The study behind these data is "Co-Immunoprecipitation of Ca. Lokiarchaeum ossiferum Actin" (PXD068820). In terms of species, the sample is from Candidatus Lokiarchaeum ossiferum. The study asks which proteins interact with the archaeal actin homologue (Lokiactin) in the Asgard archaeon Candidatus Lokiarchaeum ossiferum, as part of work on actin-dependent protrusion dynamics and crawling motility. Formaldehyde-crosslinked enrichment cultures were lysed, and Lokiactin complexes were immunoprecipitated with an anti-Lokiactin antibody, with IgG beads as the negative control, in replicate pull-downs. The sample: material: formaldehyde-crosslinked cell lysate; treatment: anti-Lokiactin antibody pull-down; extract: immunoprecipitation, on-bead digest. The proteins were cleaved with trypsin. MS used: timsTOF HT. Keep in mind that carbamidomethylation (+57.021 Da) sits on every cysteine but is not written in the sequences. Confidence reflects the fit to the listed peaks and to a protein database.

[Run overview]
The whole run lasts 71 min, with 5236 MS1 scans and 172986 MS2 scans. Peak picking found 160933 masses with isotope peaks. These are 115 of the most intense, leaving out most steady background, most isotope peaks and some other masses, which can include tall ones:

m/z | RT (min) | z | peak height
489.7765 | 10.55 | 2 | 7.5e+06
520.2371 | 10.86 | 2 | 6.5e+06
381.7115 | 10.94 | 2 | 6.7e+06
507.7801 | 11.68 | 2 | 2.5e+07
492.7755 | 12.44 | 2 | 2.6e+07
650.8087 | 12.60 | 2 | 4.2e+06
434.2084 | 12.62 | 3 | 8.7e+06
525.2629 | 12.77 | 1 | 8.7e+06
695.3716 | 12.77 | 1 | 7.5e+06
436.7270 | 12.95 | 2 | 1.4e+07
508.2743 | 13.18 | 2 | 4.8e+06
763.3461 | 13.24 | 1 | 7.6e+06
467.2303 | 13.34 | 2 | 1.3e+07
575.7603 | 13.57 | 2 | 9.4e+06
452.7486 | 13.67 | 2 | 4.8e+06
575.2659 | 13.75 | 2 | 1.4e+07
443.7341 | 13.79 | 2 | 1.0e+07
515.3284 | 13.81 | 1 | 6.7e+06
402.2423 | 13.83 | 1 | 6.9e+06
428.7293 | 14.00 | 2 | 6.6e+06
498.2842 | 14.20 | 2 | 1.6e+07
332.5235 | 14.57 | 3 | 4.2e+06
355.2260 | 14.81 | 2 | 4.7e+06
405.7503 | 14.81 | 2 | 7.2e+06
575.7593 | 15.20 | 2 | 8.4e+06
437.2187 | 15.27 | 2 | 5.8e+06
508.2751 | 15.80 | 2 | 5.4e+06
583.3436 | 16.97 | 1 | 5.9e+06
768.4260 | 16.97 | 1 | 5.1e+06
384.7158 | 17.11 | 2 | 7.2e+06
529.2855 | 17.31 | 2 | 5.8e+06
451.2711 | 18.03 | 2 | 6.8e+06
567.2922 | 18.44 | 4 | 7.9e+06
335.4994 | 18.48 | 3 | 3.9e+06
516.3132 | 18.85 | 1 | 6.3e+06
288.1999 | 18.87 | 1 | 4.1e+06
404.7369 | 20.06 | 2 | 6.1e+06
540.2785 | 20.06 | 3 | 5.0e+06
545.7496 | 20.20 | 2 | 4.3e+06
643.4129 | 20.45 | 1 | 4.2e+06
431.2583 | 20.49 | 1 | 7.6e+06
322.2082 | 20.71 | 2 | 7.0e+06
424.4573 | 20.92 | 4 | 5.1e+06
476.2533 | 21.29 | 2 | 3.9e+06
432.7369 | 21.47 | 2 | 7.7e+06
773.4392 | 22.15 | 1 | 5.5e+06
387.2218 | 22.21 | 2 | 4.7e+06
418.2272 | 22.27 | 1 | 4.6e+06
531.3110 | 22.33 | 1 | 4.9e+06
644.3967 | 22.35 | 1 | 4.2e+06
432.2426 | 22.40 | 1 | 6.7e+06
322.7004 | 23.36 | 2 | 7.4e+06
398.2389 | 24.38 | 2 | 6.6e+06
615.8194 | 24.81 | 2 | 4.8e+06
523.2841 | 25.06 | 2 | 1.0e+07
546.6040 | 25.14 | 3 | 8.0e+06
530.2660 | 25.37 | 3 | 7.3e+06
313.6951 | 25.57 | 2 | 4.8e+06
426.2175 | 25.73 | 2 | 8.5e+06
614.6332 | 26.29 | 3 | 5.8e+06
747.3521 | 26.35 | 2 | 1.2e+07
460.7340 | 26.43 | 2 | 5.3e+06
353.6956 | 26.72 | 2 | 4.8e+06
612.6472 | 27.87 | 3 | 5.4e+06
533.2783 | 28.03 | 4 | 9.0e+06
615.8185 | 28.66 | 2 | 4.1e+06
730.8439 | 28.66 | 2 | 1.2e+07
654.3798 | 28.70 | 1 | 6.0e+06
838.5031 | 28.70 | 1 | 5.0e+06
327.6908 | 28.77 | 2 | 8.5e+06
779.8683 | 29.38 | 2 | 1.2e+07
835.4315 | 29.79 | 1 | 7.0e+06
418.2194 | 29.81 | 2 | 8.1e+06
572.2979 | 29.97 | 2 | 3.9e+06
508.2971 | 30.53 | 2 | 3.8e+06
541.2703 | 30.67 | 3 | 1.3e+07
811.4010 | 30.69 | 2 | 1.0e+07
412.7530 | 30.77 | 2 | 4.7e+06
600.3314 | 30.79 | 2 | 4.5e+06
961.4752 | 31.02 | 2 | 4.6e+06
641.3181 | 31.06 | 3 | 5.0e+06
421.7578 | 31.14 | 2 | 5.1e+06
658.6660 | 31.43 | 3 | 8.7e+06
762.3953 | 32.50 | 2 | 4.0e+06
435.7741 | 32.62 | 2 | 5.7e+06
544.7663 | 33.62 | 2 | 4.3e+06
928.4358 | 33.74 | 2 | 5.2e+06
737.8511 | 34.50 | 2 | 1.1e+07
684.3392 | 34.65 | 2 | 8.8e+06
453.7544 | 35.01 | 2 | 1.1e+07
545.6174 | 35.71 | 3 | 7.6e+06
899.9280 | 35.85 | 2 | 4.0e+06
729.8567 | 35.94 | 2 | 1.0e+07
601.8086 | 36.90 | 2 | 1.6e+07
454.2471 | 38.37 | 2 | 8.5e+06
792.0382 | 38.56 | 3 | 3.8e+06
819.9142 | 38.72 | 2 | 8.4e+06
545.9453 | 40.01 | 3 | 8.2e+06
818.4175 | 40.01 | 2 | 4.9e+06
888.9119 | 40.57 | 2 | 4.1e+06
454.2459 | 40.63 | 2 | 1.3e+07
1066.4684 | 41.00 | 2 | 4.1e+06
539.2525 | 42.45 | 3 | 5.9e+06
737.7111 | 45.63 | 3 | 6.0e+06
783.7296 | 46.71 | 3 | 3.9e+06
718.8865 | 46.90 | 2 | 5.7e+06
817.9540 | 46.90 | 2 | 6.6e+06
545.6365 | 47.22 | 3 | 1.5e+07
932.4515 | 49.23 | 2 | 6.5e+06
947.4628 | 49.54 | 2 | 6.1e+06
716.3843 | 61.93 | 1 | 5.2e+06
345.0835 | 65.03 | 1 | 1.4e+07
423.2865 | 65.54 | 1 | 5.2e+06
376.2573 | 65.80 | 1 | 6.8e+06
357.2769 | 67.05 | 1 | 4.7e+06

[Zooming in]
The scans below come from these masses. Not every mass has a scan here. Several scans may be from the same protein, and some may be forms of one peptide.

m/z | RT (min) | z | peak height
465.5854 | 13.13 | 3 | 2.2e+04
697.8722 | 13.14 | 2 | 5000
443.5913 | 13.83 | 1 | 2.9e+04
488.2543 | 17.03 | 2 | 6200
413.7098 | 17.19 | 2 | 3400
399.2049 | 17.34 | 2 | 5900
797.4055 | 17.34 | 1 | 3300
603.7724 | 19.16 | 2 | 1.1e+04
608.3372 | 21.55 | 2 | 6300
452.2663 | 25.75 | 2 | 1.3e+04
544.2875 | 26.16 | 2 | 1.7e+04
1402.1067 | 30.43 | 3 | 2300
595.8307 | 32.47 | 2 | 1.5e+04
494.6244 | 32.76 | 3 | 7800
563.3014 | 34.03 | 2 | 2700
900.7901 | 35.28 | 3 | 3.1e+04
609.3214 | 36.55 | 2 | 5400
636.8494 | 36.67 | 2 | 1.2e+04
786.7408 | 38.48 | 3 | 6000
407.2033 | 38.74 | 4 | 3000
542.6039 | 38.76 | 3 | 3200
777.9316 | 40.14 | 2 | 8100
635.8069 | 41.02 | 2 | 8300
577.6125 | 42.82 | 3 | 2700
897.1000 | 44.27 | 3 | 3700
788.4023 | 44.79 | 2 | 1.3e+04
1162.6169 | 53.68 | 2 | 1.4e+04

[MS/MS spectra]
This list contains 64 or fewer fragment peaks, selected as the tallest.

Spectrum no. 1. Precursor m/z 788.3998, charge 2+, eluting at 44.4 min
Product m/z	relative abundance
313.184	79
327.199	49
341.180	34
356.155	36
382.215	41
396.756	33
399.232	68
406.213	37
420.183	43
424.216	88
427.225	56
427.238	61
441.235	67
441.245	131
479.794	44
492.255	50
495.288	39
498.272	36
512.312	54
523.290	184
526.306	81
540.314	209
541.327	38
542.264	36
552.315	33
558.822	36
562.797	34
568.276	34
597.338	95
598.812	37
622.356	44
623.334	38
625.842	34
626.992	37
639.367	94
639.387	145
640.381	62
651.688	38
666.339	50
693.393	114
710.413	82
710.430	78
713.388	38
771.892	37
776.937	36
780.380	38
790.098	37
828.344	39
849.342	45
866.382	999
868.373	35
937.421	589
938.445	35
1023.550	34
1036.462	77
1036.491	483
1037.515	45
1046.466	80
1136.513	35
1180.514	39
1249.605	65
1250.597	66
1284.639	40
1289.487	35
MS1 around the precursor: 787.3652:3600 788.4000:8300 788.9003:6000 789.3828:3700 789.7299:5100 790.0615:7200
Proposed peptides:
1. INVNVVAPGFCETR - probable
From: L-rhamnose 1-dehydrogenase (NADP(+)) (NEF87_001312, A0ABY6HQ62)
Labelled peaks: internal VNV (313.184); b3 (327.199); b4-NH3 (424.216); b4 (441.245); b5-NH3 (523.290); b5 (540.314); y10 2+ (568.276); b6-NH3 (622.356); b6 (639.387); b7-NH3 (693.393); b7 (710.413); y7-NH3 (849.342); y7 (866.382); y8 (937.421); y9 (1036.491); y11 (1249.605); y11 M+1 (1250.597)

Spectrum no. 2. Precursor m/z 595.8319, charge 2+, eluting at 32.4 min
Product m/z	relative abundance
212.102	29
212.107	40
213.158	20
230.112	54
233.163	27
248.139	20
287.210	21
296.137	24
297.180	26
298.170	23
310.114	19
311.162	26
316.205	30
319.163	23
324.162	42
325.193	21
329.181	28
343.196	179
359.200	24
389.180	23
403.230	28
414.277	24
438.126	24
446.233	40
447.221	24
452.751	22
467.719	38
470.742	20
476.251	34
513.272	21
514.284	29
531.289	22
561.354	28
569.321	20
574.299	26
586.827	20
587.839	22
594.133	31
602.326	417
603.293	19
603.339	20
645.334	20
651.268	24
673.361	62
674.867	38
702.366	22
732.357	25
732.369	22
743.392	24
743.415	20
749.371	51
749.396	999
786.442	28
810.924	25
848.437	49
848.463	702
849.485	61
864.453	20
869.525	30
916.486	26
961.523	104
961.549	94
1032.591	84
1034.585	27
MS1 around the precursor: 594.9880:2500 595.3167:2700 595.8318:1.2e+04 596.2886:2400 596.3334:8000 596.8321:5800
Proposed peptides:
1. GTAIVFAQQGAK - secure
From: L-rhamnose 1-dehydrogenase (NADP(+)) (NEF87_001312, A0ABY6HQ62)
Labelled peaks: b3-H2O (212.102); b3 (230.112); b4-H2O (325.193); b4 (343.196); y4 (403.230); y5 (531.289); precursor-H2O 2+ (586.827); y6 (602.326); y7-NH3 (732.369); y7 (749.396); y8 (848.463); b9 (916.486); y9 (961.549); y10 (1032.591)

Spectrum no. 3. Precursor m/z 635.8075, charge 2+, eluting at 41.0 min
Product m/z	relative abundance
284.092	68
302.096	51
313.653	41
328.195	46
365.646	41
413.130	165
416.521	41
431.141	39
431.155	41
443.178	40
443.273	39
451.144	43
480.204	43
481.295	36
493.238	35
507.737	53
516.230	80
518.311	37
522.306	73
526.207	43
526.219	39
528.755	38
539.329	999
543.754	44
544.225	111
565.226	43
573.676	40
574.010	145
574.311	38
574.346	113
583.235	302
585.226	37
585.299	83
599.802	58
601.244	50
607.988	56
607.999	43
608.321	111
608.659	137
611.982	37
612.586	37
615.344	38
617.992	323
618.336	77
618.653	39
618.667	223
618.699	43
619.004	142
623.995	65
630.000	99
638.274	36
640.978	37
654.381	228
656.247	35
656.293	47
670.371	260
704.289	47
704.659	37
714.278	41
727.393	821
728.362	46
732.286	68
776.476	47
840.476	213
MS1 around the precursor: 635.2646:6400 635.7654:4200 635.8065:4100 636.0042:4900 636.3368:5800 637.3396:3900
Proposed peptides:
1. EGDELGMPGPLR - probable
From: L-rhamnose 1-dehydrogenase (NADP(+)) (NEF87_001312, A0ABY6HQ62)
Labelled peaks: b3 (302.096); b4-H2O (413.130); b4 (431.141); a5 (516.230); y5-NH3 (522.306); b5-H2O (526.219); y5 (539.329); b5 (544.225); b6-H2O (583.235); b6 (601.244); y6 (670.371); a7 (704.289); b7-H2O (714.278); y7 (727.393); b7 (732.286); y8 (840.476)

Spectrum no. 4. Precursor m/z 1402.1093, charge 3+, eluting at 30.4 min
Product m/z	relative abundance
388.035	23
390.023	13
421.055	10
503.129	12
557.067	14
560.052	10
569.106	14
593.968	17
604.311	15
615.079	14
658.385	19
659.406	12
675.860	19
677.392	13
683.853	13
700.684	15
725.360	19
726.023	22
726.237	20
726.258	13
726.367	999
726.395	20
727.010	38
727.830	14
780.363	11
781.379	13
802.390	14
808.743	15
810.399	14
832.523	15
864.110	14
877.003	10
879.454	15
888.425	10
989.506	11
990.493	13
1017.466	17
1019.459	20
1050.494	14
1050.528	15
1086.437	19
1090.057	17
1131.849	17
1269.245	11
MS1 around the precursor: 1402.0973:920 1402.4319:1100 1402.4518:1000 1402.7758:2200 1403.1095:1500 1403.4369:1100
Proposed peptides: no reliable match

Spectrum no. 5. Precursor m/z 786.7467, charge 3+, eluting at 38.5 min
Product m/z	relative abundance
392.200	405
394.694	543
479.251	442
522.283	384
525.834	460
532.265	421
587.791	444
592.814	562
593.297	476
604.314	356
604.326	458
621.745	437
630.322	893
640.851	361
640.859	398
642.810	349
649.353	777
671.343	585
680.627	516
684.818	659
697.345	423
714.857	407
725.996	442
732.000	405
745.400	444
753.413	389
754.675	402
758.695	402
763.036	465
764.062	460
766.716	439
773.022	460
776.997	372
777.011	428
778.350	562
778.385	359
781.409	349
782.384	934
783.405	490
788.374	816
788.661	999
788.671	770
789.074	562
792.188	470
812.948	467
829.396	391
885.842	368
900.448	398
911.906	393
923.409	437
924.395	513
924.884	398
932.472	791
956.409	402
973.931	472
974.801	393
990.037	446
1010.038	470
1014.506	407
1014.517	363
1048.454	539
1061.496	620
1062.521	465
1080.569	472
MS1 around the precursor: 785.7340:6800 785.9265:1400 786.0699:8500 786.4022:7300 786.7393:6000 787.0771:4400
Proposed peptides:
1. KVSQIEGSQINLEEAQEQVTK - uncertain
From: Chromosome partition protein Smc (NEF87_001192, A0ABY6HPT7), if the peptide is right
Labelled peaks: b9 2+ (479.251); y10 2+ (587.791); b11 2+ (592.814); y5 (604.326); b12-NH3 2+ (640.851); b12 2+ (649.353); b14 2+ (778.385); y8 (932.472); y9 (1061.496)

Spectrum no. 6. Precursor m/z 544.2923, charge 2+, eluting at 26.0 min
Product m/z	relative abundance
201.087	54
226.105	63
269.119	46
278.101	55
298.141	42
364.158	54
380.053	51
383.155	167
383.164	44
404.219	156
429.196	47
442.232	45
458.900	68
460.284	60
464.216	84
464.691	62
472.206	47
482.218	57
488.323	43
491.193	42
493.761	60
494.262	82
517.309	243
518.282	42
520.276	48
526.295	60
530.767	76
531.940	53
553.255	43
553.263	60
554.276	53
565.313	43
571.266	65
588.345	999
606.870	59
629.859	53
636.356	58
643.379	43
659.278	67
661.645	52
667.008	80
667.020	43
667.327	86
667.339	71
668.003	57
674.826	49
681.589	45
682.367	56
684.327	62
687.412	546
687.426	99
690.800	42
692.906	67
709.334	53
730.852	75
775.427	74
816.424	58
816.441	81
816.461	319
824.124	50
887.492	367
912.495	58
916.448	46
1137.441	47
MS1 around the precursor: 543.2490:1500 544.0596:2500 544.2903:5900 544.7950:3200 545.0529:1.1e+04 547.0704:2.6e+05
Proposed peptides:
1. EAAEVALQTR - secure
From: Chromosome partition protein Smc (NEF87_001192, A0ABY6HPT7)
Labelled peaks: b2 (201.087); b4-H2O (383.155); y3 (404.219); b5-H2O (482.218); y4 (517.309); b6-H2O (553.263); b6 (571.266); y5 (588.345); y6 (687.412); y7 (816.461); y8 (887.492)

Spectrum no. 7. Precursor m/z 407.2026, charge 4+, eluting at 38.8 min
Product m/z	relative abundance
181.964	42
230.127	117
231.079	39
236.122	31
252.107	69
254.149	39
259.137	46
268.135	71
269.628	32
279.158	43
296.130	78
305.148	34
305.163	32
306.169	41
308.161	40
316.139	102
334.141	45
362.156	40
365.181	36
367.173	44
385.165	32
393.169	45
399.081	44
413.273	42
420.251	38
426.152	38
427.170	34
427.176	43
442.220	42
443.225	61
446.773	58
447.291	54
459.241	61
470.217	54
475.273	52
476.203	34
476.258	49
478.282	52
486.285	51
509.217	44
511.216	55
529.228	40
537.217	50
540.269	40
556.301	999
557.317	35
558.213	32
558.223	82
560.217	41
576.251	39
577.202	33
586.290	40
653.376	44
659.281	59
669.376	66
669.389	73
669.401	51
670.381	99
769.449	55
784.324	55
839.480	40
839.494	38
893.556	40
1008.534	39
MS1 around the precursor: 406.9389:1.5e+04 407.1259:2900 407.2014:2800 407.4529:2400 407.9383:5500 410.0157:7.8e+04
Proposed peptides:
1. GTHMMTQAVLPHFR - secure
From: L-rhamnose 1-dehydrogenase (NADP(+)) (NEF87_001312, A0ABY6HQ62)
Labelled peaks: y3 2+ (230.127); b3 (296.130); y2-NH3 (305.163); b7-H2O 2+ (385.165); y7 2+ (420.251); b4 (427.176); y3-NH3 (442.220); y3 (459.241); b9-H2O 2+ (470.217); y4 (556.301); b5 (558.213); y5 (669.389); y7 (839.494)

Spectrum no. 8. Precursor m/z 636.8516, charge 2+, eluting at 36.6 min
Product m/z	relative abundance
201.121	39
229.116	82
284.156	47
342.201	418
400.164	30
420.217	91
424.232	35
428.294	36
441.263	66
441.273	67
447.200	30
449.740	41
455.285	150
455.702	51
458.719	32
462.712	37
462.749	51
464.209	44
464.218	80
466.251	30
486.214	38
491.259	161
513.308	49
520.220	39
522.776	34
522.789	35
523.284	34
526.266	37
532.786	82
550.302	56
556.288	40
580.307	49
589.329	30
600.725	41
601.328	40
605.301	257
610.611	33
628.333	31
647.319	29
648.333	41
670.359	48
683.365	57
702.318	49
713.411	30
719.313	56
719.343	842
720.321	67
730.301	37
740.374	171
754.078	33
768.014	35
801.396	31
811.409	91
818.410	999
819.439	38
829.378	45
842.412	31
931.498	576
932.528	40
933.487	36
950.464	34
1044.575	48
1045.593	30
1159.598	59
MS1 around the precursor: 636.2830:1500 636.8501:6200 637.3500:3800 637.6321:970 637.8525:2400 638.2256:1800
Proposed peptides:
1. IDILVNNAGTSR - secure
From: L-rhamnose 1-dehydrogenase (NADP(+)) (NEF87_001312, A0ABY6HQ62)
Labelled peaks: a2 (201.121); b2 (229.116); b3 (342.201); y4 (420.217); internal DILV (441.273); b4 (455.285); y9 2+ (466.251); y5 (491.259); y10 2+ (522.789); y11 2+ (580.307); y6 (605.301); precursor-NH3 2+ (628.333); y7-NH3 (702.318); y7 (719.343); y8-NH3 (801.396); y8 (818.410); y9 (931.498); y10 (1044.575); y11 (1159.598)

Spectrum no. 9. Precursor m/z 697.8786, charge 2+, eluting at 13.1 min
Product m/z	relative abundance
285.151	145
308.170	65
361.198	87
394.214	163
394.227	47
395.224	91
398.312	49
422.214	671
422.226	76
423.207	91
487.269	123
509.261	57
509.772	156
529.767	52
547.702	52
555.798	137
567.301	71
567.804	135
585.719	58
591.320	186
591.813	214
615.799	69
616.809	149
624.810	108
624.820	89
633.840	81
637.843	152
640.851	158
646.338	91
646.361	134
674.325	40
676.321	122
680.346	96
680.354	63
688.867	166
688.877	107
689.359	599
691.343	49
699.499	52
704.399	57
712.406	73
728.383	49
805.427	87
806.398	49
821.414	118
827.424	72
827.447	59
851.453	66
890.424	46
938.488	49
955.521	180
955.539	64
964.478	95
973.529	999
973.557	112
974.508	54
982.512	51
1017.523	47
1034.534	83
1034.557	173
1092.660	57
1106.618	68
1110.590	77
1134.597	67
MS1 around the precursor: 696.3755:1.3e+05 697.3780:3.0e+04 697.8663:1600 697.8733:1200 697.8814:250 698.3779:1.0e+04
Proposed peptides:
1. NVAHPATNTKVDK - secure
Labelled peaks: b3 (285.151); internal VAH (308.170); y7-H2O 2+ (394.214); b4 (422.214); y9 2+ (487.269); b10-NH3 2+ (509.261); y10 2+ (555.798); b11 2+ (567.301); y11 2+ (591.320); b12 2+ (624.820); y12 2+ (640.851); b7-NH3 (674.325); precursor-H2O 2+ (688.867); precursor-NH3 2+ (689.359); b7 (691.343); y6 (704.399); y9-H2O (955.521); y9 (973.529); b10 (1034.534); y10 (1110.590)

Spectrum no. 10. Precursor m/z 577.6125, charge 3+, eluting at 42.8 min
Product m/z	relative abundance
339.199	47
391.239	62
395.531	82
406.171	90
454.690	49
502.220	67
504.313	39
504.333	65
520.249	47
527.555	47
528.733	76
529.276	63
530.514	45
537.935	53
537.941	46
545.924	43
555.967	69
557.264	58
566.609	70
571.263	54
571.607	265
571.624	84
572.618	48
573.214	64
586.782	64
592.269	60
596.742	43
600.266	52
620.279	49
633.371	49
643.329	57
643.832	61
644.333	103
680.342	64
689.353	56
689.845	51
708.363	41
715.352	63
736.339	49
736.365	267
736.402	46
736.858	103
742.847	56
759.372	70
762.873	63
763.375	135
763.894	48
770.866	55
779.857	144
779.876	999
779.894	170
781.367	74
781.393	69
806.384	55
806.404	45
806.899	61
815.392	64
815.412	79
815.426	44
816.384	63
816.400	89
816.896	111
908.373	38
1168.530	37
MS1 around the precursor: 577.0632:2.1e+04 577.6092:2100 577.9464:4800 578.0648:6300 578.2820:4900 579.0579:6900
Proposed peptides:
1. TASGEIDHDATELLMK - secure
From: Chromosome partition protein Smc (NEF87_001192, A0ABY6HPT7)
Labelled peaks: y3 (391.239); b9-H2O 2+ (454.690); y4 (504.313); y9 2+ (529.276); precursor-H2O 3+ (571.607); y10 2+ (586.782); y5 (633.371); y11 2+ (643.329); y11 2+ M+1 (643.832); y13 2+ (736.365); y14-H2O 2+ (770.866); y14 2+ (779.876); y15-H2O 2+ (806.384); y15 2+ (815.392); b9-H2O (908.373)

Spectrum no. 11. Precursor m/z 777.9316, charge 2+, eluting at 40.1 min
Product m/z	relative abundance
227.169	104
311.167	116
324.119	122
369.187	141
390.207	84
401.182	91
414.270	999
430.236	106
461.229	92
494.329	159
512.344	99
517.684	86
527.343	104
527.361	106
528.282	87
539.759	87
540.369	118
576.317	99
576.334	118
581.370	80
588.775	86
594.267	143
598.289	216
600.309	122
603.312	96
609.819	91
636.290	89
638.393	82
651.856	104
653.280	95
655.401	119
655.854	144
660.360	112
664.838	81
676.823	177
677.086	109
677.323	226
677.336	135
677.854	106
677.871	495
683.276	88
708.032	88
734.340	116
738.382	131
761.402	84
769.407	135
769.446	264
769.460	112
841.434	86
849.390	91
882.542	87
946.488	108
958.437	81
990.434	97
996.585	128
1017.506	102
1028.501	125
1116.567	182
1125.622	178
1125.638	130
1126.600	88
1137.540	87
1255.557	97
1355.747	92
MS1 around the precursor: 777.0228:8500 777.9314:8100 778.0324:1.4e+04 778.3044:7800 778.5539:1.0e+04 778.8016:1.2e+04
Proposed peptides:
1. TVTQENLNQLPGIK - secure
From: DNA-directed RNA polymerase subunit Rpo12 (rpo12, A0ABY6HS71)
Labelled peaks: y4 (414.270); b4 (430.236); y5 (527.361); y6-NH3 (638.393); y6 (655.401); y12 2+ (677.871); precursor-NH3 2+ (769.407); y7 (769.460); y8 (882.542); y9 (996.585); b9 (1028.501); y10 (1125.622)

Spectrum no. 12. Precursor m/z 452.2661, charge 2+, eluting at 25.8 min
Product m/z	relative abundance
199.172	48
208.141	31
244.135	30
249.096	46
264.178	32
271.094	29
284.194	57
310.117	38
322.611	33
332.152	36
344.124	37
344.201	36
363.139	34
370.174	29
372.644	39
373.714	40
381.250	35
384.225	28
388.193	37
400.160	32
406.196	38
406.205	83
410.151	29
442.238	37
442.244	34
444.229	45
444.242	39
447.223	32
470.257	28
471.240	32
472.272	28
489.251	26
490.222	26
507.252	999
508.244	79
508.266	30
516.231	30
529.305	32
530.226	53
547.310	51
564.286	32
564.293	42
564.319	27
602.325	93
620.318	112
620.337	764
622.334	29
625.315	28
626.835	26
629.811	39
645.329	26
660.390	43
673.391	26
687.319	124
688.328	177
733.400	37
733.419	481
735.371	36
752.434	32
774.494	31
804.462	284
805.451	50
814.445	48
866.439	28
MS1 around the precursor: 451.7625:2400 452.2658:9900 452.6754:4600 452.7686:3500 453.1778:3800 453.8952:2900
Proposed peptides:
1. VAIITGSSR - secure
From: L-rhamnose 1-dehydrogenase (NADP(+)) (NEF87_001312, A0ABY6HQ62)
Labelled peaks: b3 (284.194); y3-NH3 (332.152); y4-H2O (388.193); y4 (406.205); y5-NH3 (490.222); y5 (507.252); y6-H2O (602.325); y6 (620.337); y7 (733.419); y8 (804.462)

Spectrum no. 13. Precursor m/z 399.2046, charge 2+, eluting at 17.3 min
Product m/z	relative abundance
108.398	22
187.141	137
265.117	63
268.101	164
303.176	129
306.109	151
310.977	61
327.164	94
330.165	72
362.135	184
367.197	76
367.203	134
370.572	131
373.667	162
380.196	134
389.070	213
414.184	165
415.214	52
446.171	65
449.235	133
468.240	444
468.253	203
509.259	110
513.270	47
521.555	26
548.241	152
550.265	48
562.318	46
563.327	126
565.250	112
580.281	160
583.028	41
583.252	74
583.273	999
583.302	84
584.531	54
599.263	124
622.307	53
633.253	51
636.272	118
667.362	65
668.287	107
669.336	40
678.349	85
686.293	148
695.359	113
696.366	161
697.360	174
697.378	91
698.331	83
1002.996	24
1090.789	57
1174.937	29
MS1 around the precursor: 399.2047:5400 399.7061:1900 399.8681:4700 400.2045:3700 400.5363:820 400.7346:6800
Proposed peptides:
1. TIDTYGK - probable
From: L-rhamnose 1-dehydrogenase (NADP(+)) (NEF87_001312, A0ABY6HQ62)
Labelled peaks: a2 (187.141); b3 (330.165); y3 (367.197); y4 (468.240); y5 (583.273); y6-H2O (678.349)

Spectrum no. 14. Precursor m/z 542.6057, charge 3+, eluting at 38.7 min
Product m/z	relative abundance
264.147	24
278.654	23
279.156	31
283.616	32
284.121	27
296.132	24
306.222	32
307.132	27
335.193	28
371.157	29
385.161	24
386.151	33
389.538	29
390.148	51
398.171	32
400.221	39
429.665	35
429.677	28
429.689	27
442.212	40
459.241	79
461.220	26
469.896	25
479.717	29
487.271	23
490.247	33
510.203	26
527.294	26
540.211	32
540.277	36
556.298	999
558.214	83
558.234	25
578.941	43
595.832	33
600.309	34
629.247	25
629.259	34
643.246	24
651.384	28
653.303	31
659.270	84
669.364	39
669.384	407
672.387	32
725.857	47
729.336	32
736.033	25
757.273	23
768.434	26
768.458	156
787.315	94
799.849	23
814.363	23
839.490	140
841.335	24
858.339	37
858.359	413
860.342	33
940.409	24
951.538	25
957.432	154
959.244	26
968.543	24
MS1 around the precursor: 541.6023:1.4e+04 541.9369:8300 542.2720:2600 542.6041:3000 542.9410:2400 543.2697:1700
Same neutral mass as scan 7, at another charge and at about the same time. The peaks in common include scan 7's b3, b5, y3, y4, y5 and y7.
Proposed peptides:
1. GTHMMTQAVLPHFR - secure
From: L-rhamnose 1-dehydrogenase (NADP(+)) (NEF87_001312, A0ABY6HQ62)
Labelled peaks: y4 2+ (278.654); b3 (296.132); y5 2+ (335.193); b7-H2O 2+ (385.161); internal TQAV (400.221); b8 2+ (429.689); y3-NH3 (442.212); y3 (459.241); b5-H2O (540.211); y4 (556.298); b5 (558.214); b6 (659.270); y5 (669.384); y12-NH3 2+ (725.857); y6 (768.458); b7 (787.315); y7 (839.490); b8-NH3 (841.335); b8 (858.359); b9-NH3 (940.409); b9 (957.432)

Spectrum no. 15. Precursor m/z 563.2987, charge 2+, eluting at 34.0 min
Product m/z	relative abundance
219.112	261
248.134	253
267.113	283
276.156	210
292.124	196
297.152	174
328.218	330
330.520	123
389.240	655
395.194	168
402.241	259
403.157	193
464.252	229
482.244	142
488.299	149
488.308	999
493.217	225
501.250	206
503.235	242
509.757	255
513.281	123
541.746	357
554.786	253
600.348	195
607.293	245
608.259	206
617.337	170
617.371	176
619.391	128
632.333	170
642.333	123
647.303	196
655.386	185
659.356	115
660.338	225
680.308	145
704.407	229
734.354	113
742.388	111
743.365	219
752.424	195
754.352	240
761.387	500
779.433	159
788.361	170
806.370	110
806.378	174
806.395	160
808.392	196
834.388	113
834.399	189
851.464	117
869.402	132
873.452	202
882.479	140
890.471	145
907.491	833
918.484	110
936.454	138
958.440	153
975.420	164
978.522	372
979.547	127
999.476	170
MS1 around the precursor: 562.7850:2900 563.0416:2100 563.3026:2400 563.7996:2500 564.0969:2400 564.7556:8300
Proposed peptides:
1. FAQYQVLEK - secure
From: Chromosome partition protein Smc (NEF87_001192, A0ABY6HPT7)
Labelled peaks: b2 (219.112); y2 (276.156); y3 (389.240); y4 (488.308); b4-NH3 (493.217); precursor-NH3 2+ (554.786); y6 (779.433); y7-NH3 (890.471); y7 (907.491); y8 (978.522)

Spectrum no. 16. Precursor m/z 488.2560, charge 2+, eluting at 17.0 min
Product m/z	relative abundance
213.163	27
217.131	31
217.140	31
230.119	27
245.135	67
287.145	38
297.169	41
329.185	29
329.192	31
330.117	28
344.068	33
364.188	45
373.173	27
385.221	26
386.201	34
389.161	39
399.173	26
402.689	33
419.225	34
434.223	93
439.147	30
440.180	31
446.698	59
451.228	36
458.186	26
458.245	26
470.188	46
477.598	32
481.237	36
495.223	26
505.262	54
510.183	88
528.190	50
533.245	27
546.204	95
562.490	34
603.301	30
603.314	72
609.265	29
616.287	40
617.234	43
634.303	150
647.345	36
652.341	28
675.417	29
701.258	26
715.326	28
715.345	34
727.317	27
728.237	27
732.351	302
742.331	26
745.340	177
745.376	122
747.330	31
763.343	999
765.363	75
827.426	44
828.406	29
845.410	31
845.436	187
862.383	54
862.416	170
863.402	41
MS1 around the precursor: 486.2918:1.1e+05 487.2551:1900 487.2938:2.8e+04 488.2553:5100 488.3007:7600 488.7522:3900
Proposed peptides:
1. LVEEASEAK - secure
From: Chromosome partition protein Smc (NEF87_001192, A0ABY6HPT7)
Labelled peaks: b2 (213.163); y3-H2O (329.185); y7-H2O 2+ (373.173); y4 (434.223); y5 (505.262); y6-H2O (616.287); y6 (634.303); y7-H2O (745.340); y7 (763.343); y8 (862.416)

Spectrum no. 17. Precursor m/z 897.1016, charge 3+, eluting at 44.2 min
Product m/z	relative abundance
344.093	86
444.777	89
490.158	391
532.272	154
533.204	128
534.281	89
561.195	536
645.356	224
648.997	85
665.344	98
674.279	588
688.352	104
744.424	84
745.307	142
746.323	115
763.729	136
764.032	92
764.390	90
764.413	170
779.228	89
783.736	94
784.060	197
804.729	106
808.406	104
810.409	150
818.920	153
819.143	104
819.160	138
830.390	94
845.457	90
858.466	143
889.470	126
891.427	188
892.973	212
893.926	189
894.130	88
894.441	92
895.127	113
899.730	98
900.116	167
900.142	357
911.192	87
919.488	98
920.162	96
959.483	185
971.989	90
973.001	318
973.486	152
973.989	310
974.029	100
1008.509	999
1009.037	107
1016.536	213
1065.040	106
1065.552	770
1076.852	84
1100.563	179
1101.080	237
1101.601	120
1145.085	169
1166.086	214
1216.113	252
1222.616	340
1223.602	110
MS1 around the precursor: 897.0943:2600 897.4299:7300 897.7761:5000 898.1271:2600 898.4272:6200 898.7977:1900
Proposed peptides:
1. DMGGEAIACPASITNKEEVDNLVQK - uncertain
From: L-rhamnose 1-dehydrogenase (NADP(+)) (NEF87_001312, A0ABY6HQ62), if the peptide is right
Labelled peaks: b5 (490.158); a6 (533.204); b6 (561.195); b7 (674.279); b8 (745.307); precursor-NH3 3+ (891.427); y16 2+ (892.973); y17 2+ (973.001); y18 2+ (1008.509); y19 2+ (1065.040); y20 2+ (1100.563)

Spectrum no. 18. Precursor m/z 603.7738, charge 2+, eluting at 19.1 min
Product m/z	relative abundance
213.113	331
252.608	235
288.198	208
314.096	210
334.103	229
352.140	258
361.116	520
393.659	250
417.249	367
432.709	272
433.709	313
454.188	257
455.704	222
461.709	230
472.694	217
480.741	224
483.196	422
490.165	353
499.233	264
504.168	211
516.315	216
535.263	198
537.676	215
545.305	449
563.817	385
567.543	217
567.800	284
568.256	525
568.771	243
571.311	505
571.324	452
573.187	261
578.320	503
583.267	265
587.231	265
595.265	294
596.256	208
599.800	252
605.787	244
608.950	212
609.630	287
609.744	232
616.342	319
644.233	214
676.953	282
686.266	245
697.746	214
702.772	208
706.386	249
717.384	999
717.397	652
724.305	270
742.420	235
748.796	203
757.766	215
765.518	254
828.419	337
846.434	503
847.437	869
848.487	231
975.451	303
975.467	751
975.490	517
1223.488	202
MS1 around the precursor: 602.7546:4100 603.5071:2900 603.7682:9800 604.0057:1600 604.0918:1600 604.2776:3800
Proposed peptides:
1. ACEETAQEIR - secure
From: L-rhamnose 1-dehydrogenase (NADP(+)) (NEF87_001312, A0ABY6HQ62)
Labelled peaks: y2 (288.198); b3 (361.116); y3 (417.249); b4 (490.165); y4 (545.305); y9 2+ (568.256); b5-H2O (573.187); precursor-NH3 2+ (595.265); y5 (616.342); b6-H2O (644.233); y6 (717.384); y7-H2O (828.419); y7 (846.434); y8 (975.467)

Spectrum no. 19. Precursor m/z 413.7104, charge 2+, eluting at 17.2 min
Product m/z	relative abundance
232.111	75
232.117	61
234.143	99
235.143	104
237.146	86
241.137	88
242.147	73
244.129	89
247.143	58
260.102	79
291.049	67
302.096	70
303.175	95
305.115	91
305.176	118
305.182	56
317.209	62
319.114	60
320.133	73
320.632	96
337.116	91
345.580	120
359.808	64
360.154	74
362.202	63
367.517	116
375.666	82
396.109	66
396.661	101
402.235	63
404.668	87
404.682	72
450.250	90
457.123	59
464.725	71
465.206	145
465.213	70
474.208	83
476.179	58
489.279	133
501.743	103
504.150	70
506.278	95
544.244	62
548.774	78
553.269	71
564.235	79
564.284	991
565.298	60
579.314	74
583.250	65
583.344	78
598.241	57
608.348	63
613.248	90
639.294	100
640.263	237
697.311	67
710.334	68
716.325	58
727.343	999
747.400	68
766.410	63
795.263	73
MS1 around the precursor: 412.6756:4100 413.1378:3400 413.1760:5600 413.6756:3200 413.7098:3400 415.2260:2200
Proposed peptides:
1. VYVCASK - probable
From: DNA-directed RNA polymerase subunit Rpo12 (rpo12, A0ABY6HS71)
Labelled peaks: y2 (234.143); a2 (235.143); y3 (305.182); b3 (362.202); y4 (465.213); y5 (564.284); y6 (727.343)

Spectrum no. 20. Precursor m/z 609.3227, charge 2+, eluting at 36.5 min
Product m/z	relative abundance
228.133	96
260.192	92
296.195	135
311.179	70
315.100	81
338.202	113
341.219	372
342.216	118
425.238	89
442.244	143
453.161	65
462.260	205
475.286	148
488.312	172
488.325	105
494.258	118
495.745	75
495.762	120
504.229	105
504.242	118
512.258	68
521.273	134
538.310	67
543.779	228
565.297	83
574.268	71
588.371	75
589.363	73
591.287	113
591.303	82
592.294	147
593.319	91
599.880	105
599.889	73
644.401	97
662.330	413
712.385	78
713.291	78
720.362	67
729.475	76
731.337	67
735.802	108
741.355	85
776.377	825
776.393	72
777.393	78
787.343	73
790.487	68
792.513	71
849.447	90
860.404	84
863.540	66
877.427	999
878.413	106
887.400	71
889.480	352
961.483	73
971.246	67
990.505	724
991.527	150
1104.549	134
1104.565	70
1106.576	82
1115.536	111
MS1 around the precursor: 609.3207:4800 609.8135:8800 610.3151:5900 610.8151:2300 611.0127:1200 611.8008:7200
Proposed peptides:
1. LNLTNAESDLK - secure
From: Chromosome partition protein Smc (NEF87_001192, A0ABY6HPT7)
Labelled peaks: b2 (228.133); y2 (260.192); b3 (341.219); b4-NH3 (425.238); y4 (462.260); y9 2+ (495.762); y10-H2O 2+ (543.779); y5-NH3 (574.268); y5 (591.303); y6 (662.330); y7 (776.377); y8-NH3 (860.404); y8 (877.427); y9 (990.505); y10 (1104.549)

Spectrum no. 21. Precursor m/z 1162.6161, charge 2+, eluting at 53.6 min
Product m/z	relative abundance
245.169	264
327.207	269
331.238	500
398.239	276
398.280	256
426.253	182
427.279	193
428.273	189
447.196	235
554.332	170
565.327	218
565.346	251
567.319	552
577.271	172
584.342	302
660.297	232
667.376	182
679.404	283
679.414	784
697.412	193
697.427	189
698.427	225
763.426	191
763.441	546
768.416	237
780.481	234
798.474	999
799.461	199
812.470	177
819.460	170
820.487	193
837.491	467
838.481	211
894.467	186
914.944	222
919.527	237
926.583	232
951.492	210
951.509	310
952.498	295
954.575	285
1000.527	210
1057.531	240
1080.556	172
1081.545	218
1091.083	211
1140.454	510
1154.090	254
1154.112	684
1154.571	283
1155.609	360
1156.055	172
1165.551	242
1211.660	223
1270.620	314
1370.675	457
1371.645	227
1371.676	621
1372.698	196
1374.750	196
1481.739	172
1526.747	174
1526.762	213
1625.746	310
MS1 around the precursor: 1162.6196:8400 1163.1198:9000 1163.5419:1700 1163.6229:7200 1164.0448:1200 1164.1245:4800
Proposed peptides:
1. IVNVASITGVTGNFGQSNYAIAK - probable
From: L-rhamnose 1-dehydrogenase (NADP(+)) (NEF87_001312, A0ABY6HQ62)
Labelled peaks: b3 (327.207); y3 (331.238); b6-NH3 (567.319); b6 (584.342); b7-H2O (679.414); b7 (697.427); b8 (798.474); b9-H2O (837.491); y8 (894.467); y9 (951.492); b10 (954.575); y10-H2O (1080.556); y10-NH3 (1081.545); precursor-NH3 2+ (1154.112); y13 (1370.675); y13 M+1 (1371.676); y15 (1526.762)

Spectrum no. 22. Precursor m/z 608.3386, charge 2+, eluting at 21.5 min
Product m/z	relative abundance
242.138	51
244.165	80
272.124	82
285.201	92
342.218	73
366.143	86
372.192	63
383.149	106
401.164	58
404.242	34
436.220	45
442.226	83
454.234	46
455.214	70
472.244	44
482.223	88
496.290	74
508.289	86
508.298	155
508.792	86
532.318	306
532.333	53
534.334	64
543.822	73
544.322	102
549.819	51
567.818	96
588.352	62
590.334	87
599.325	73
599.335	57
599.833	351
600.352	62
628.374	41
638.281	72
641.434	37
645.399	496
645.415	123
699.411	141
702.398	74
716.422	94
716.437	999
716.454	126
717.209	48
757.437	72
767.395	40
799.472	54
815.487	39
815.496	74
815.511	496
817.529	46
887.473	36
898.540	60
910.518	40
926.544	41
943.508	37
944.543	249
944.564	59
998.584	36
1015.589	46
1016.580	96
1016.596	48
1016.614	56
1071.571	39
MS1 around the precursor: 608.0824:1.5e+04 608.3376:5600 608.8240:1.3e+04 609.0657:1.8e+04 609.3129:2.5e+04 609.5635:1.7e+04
Against scan 6, this peptide measures about 128.09 Da heavier. Moved by the same mass: scan 6's y3 to 532.318 (y4 here), y4 to 645.399 (y5 here), y5 to 716.437 (y6 here), y6 to 815.511 (y7 here), y7 to 944.543 (y8 here).
Proposed peptides:
1. EAAEVALQTRK - secure
From: Chromosome partition protein Smc (NEF87_001192, A0ABY6HPT7)
Labelled peaks: b3 (272.124); y2-H2O (285.201); b4-H2O (383.149); b4 (401.164); b5-H2O (482.223); y9 2+ (508.298); y4 (532.318); y10 2+ (543.822); precursor-H2O 2+ (599.335); precursor-NH3 2+ (599.833); y5-NH3 (628.374); y5 (645.399); y6-NH3 (699.411); y6 (716.437); y7 (815.511); y8-H2O (926.544); y8 (944.543); y9 (1015.589); y9 M+1 (1016.596)

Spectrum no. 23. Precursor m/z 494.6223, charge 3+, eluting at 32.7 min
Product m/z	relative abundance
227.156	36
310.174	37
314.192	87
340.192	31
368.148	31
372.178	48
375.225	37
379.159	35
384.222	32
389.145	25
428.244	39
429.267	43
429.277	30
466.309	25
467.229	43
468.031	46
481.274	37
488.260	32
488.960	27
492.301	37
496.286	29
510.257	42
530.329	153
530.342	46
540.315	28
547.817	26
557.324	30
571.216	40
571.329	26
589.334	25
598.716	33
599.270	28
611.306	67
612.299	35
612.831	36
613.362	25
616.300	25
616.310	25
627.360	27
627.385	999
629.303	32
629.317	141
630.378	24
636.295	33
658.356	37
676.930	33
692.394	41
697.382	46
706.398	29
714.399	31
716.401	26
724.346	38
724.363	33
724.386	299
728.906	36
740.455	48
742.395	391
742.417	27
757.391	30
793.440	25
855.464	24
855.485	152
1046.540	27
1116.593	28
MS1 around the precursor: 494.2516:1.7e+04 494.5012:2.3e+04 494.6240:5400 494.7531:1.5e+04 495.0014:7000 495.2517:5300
Proposed peptides:
1. EKLEEILPTGPKK - probable
From: 50S ribosomal protein L24 (NEF87_003557, A0ABY6HY79)
Labelled peaks: y6 2+ (314.192); internal LEE (372.178); internal TGPK (384.222); b7 2+ (428.244); y4 (429.277); internal PTGPK (481.274); y5 (530.329); y10-NH3 2+ (547.817); b5-H2O (611.306); b5-NH3 (612.299); y6 (627.385); b5 (629.317); a6 (714.399); b6-H2O (724.386); y7 (740.455); b6 (742.395); b7 (855.485)

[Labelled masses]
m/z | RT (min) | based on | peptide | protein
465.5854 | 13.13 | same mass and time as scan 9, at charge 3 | NVAHPATNTKVDK | -
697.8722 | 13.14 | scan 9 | NVAHPATNTKVDK | -
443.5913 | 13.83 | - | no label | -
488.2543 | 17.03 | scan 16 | LVEEASEAK | Chromosome partition protein Smc (A0ABY6HPT7)
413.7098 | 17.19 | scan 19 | VYVCASK | rpo12
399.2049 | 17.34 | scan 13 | TIDTYGK | L-rhamnose 1-dehydrogenase (NADP(+)) (A0ABY6HQ62)
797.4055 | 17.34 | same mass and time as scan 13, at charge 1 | TIDTYGK | L-rhamnose 1-dehydrogenase (NADP(+)) (A0ABY6HQ62)
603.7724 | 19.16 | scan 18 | ACEETAQEIR | L-rhamnose 1-dehydrogenase (NADP(+)) (A0ABY6HQ62)
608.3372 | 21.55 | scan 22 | EAAEVALQTRK | Chromosome partition protein Smc (A0ABY6HPT7)
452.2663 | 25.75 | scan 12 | VAIITGSSR | L-rhamnose 1-dehydrogenase (NADP(+)) (A0ABY6HQ62)
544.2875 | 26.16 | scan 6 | EAAEVALQTR | Chromosome partition protein Smc (A0ABY6HPT7)
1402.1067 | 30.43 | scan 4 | no label | -
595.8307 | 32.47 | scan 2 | GTAIVFAQQGAK | L-rhamnose 1-dehydrogenase (NADP(+)) (A0ABY6HQ62)
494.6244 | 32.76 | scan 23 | EKLEEILPTGPKK | 50S ribosomal protein L24 (A0ABY6HY79)
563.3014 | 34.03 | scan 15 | FAQYQVLEK | Chromosome partition protein Smc (A0ABY6HPT7)
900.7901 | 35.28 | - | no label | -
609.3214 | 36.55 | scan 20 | LNLTNAESDLK | Chromosome partition protein Smc (A0ABY6HPT7)
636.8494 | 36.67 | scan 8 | IDILVNNAGTSR | L-rhamnose 1-dehydrogenase (NADP(+)) (A0ABY6HQ62)
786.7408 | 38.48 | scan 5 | KVSQIEGSQINLEEAQEQVTK (only a guess) | Chromosome partition protein Smc (A0ABY6HPT7), if the peptide is right
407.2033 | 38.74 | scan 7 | GTHMMTQAVLPHFR | L-rhamnose 1-dehydrogenase (NADP(+)) (A0ABY6HQ62)
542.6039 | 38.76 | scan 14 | GTHMMTQAVLPHFR | L-rhamnose 1-dehydrogenase (NADP(+)) (A0ABY6HQ62)
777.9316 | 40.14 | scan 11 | TVTQENLNQLPGIK | rpo12
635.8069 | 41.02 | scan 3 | EGDELGMPGPLR | L-rhamnose 1-dehydrogenase (NADP(+)) (A0ABY6HQ62)
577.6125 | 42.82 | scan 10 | TASGEIDHDATELLMK | Chromosome partition protein Smc (A0ABY6HPT7)
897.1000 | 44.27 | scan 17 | DMGGEAIACPASITNKEEVDNLVQK (uncertain) | L-rhamnose 1-dehydrogenase (NADP(+)) (A0ABY6HQ62), if the peptide is right
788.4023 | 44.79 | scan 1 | INVNVVAPGFCETR | L-rhamnose 1-dehydrogenase (NADP(+)) (A0ABY6HQ62)
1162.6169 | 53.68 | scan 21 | IVNVASITGVTGNFGQSNYAIAK | L-rhamnose 1-dehydrogenase (NADP(+)) (A0ABY6HQ62)

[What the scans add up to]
- Scans 1, 2, 3, 7, 8, 12, 13, 14, 18 and 21: 9 peptides of L-rhamnose 1-dehydrogenase (NADP(+)) (NEF87_001312, A0ABY6HQ62). These scans cover residues 28-36, 41-52, 62-71, 97-115, 137-150, 161-183, 202-215 and 222-233 of its 282 residues. Scan 17 may belong here too.
- Scans 6, 10, 15, 16, 20 and 22: 6 peptides of Chromosome partition protein Smc (NEF87_001192, A0ABY6HPT7). These scans cover residues 712-727, 733-741, 1080-1088, 1114-1124 and 1138-1148 of its 1260 residues. Scan 5 may belong here too.
- Scans 11 and 19: 2 peptides of DNA-directed RNA polymerase subunit Rpo12 (rpo12, A0ABY6HS71). These scans cover residues 2-8 and 13-26 of its 49 residues.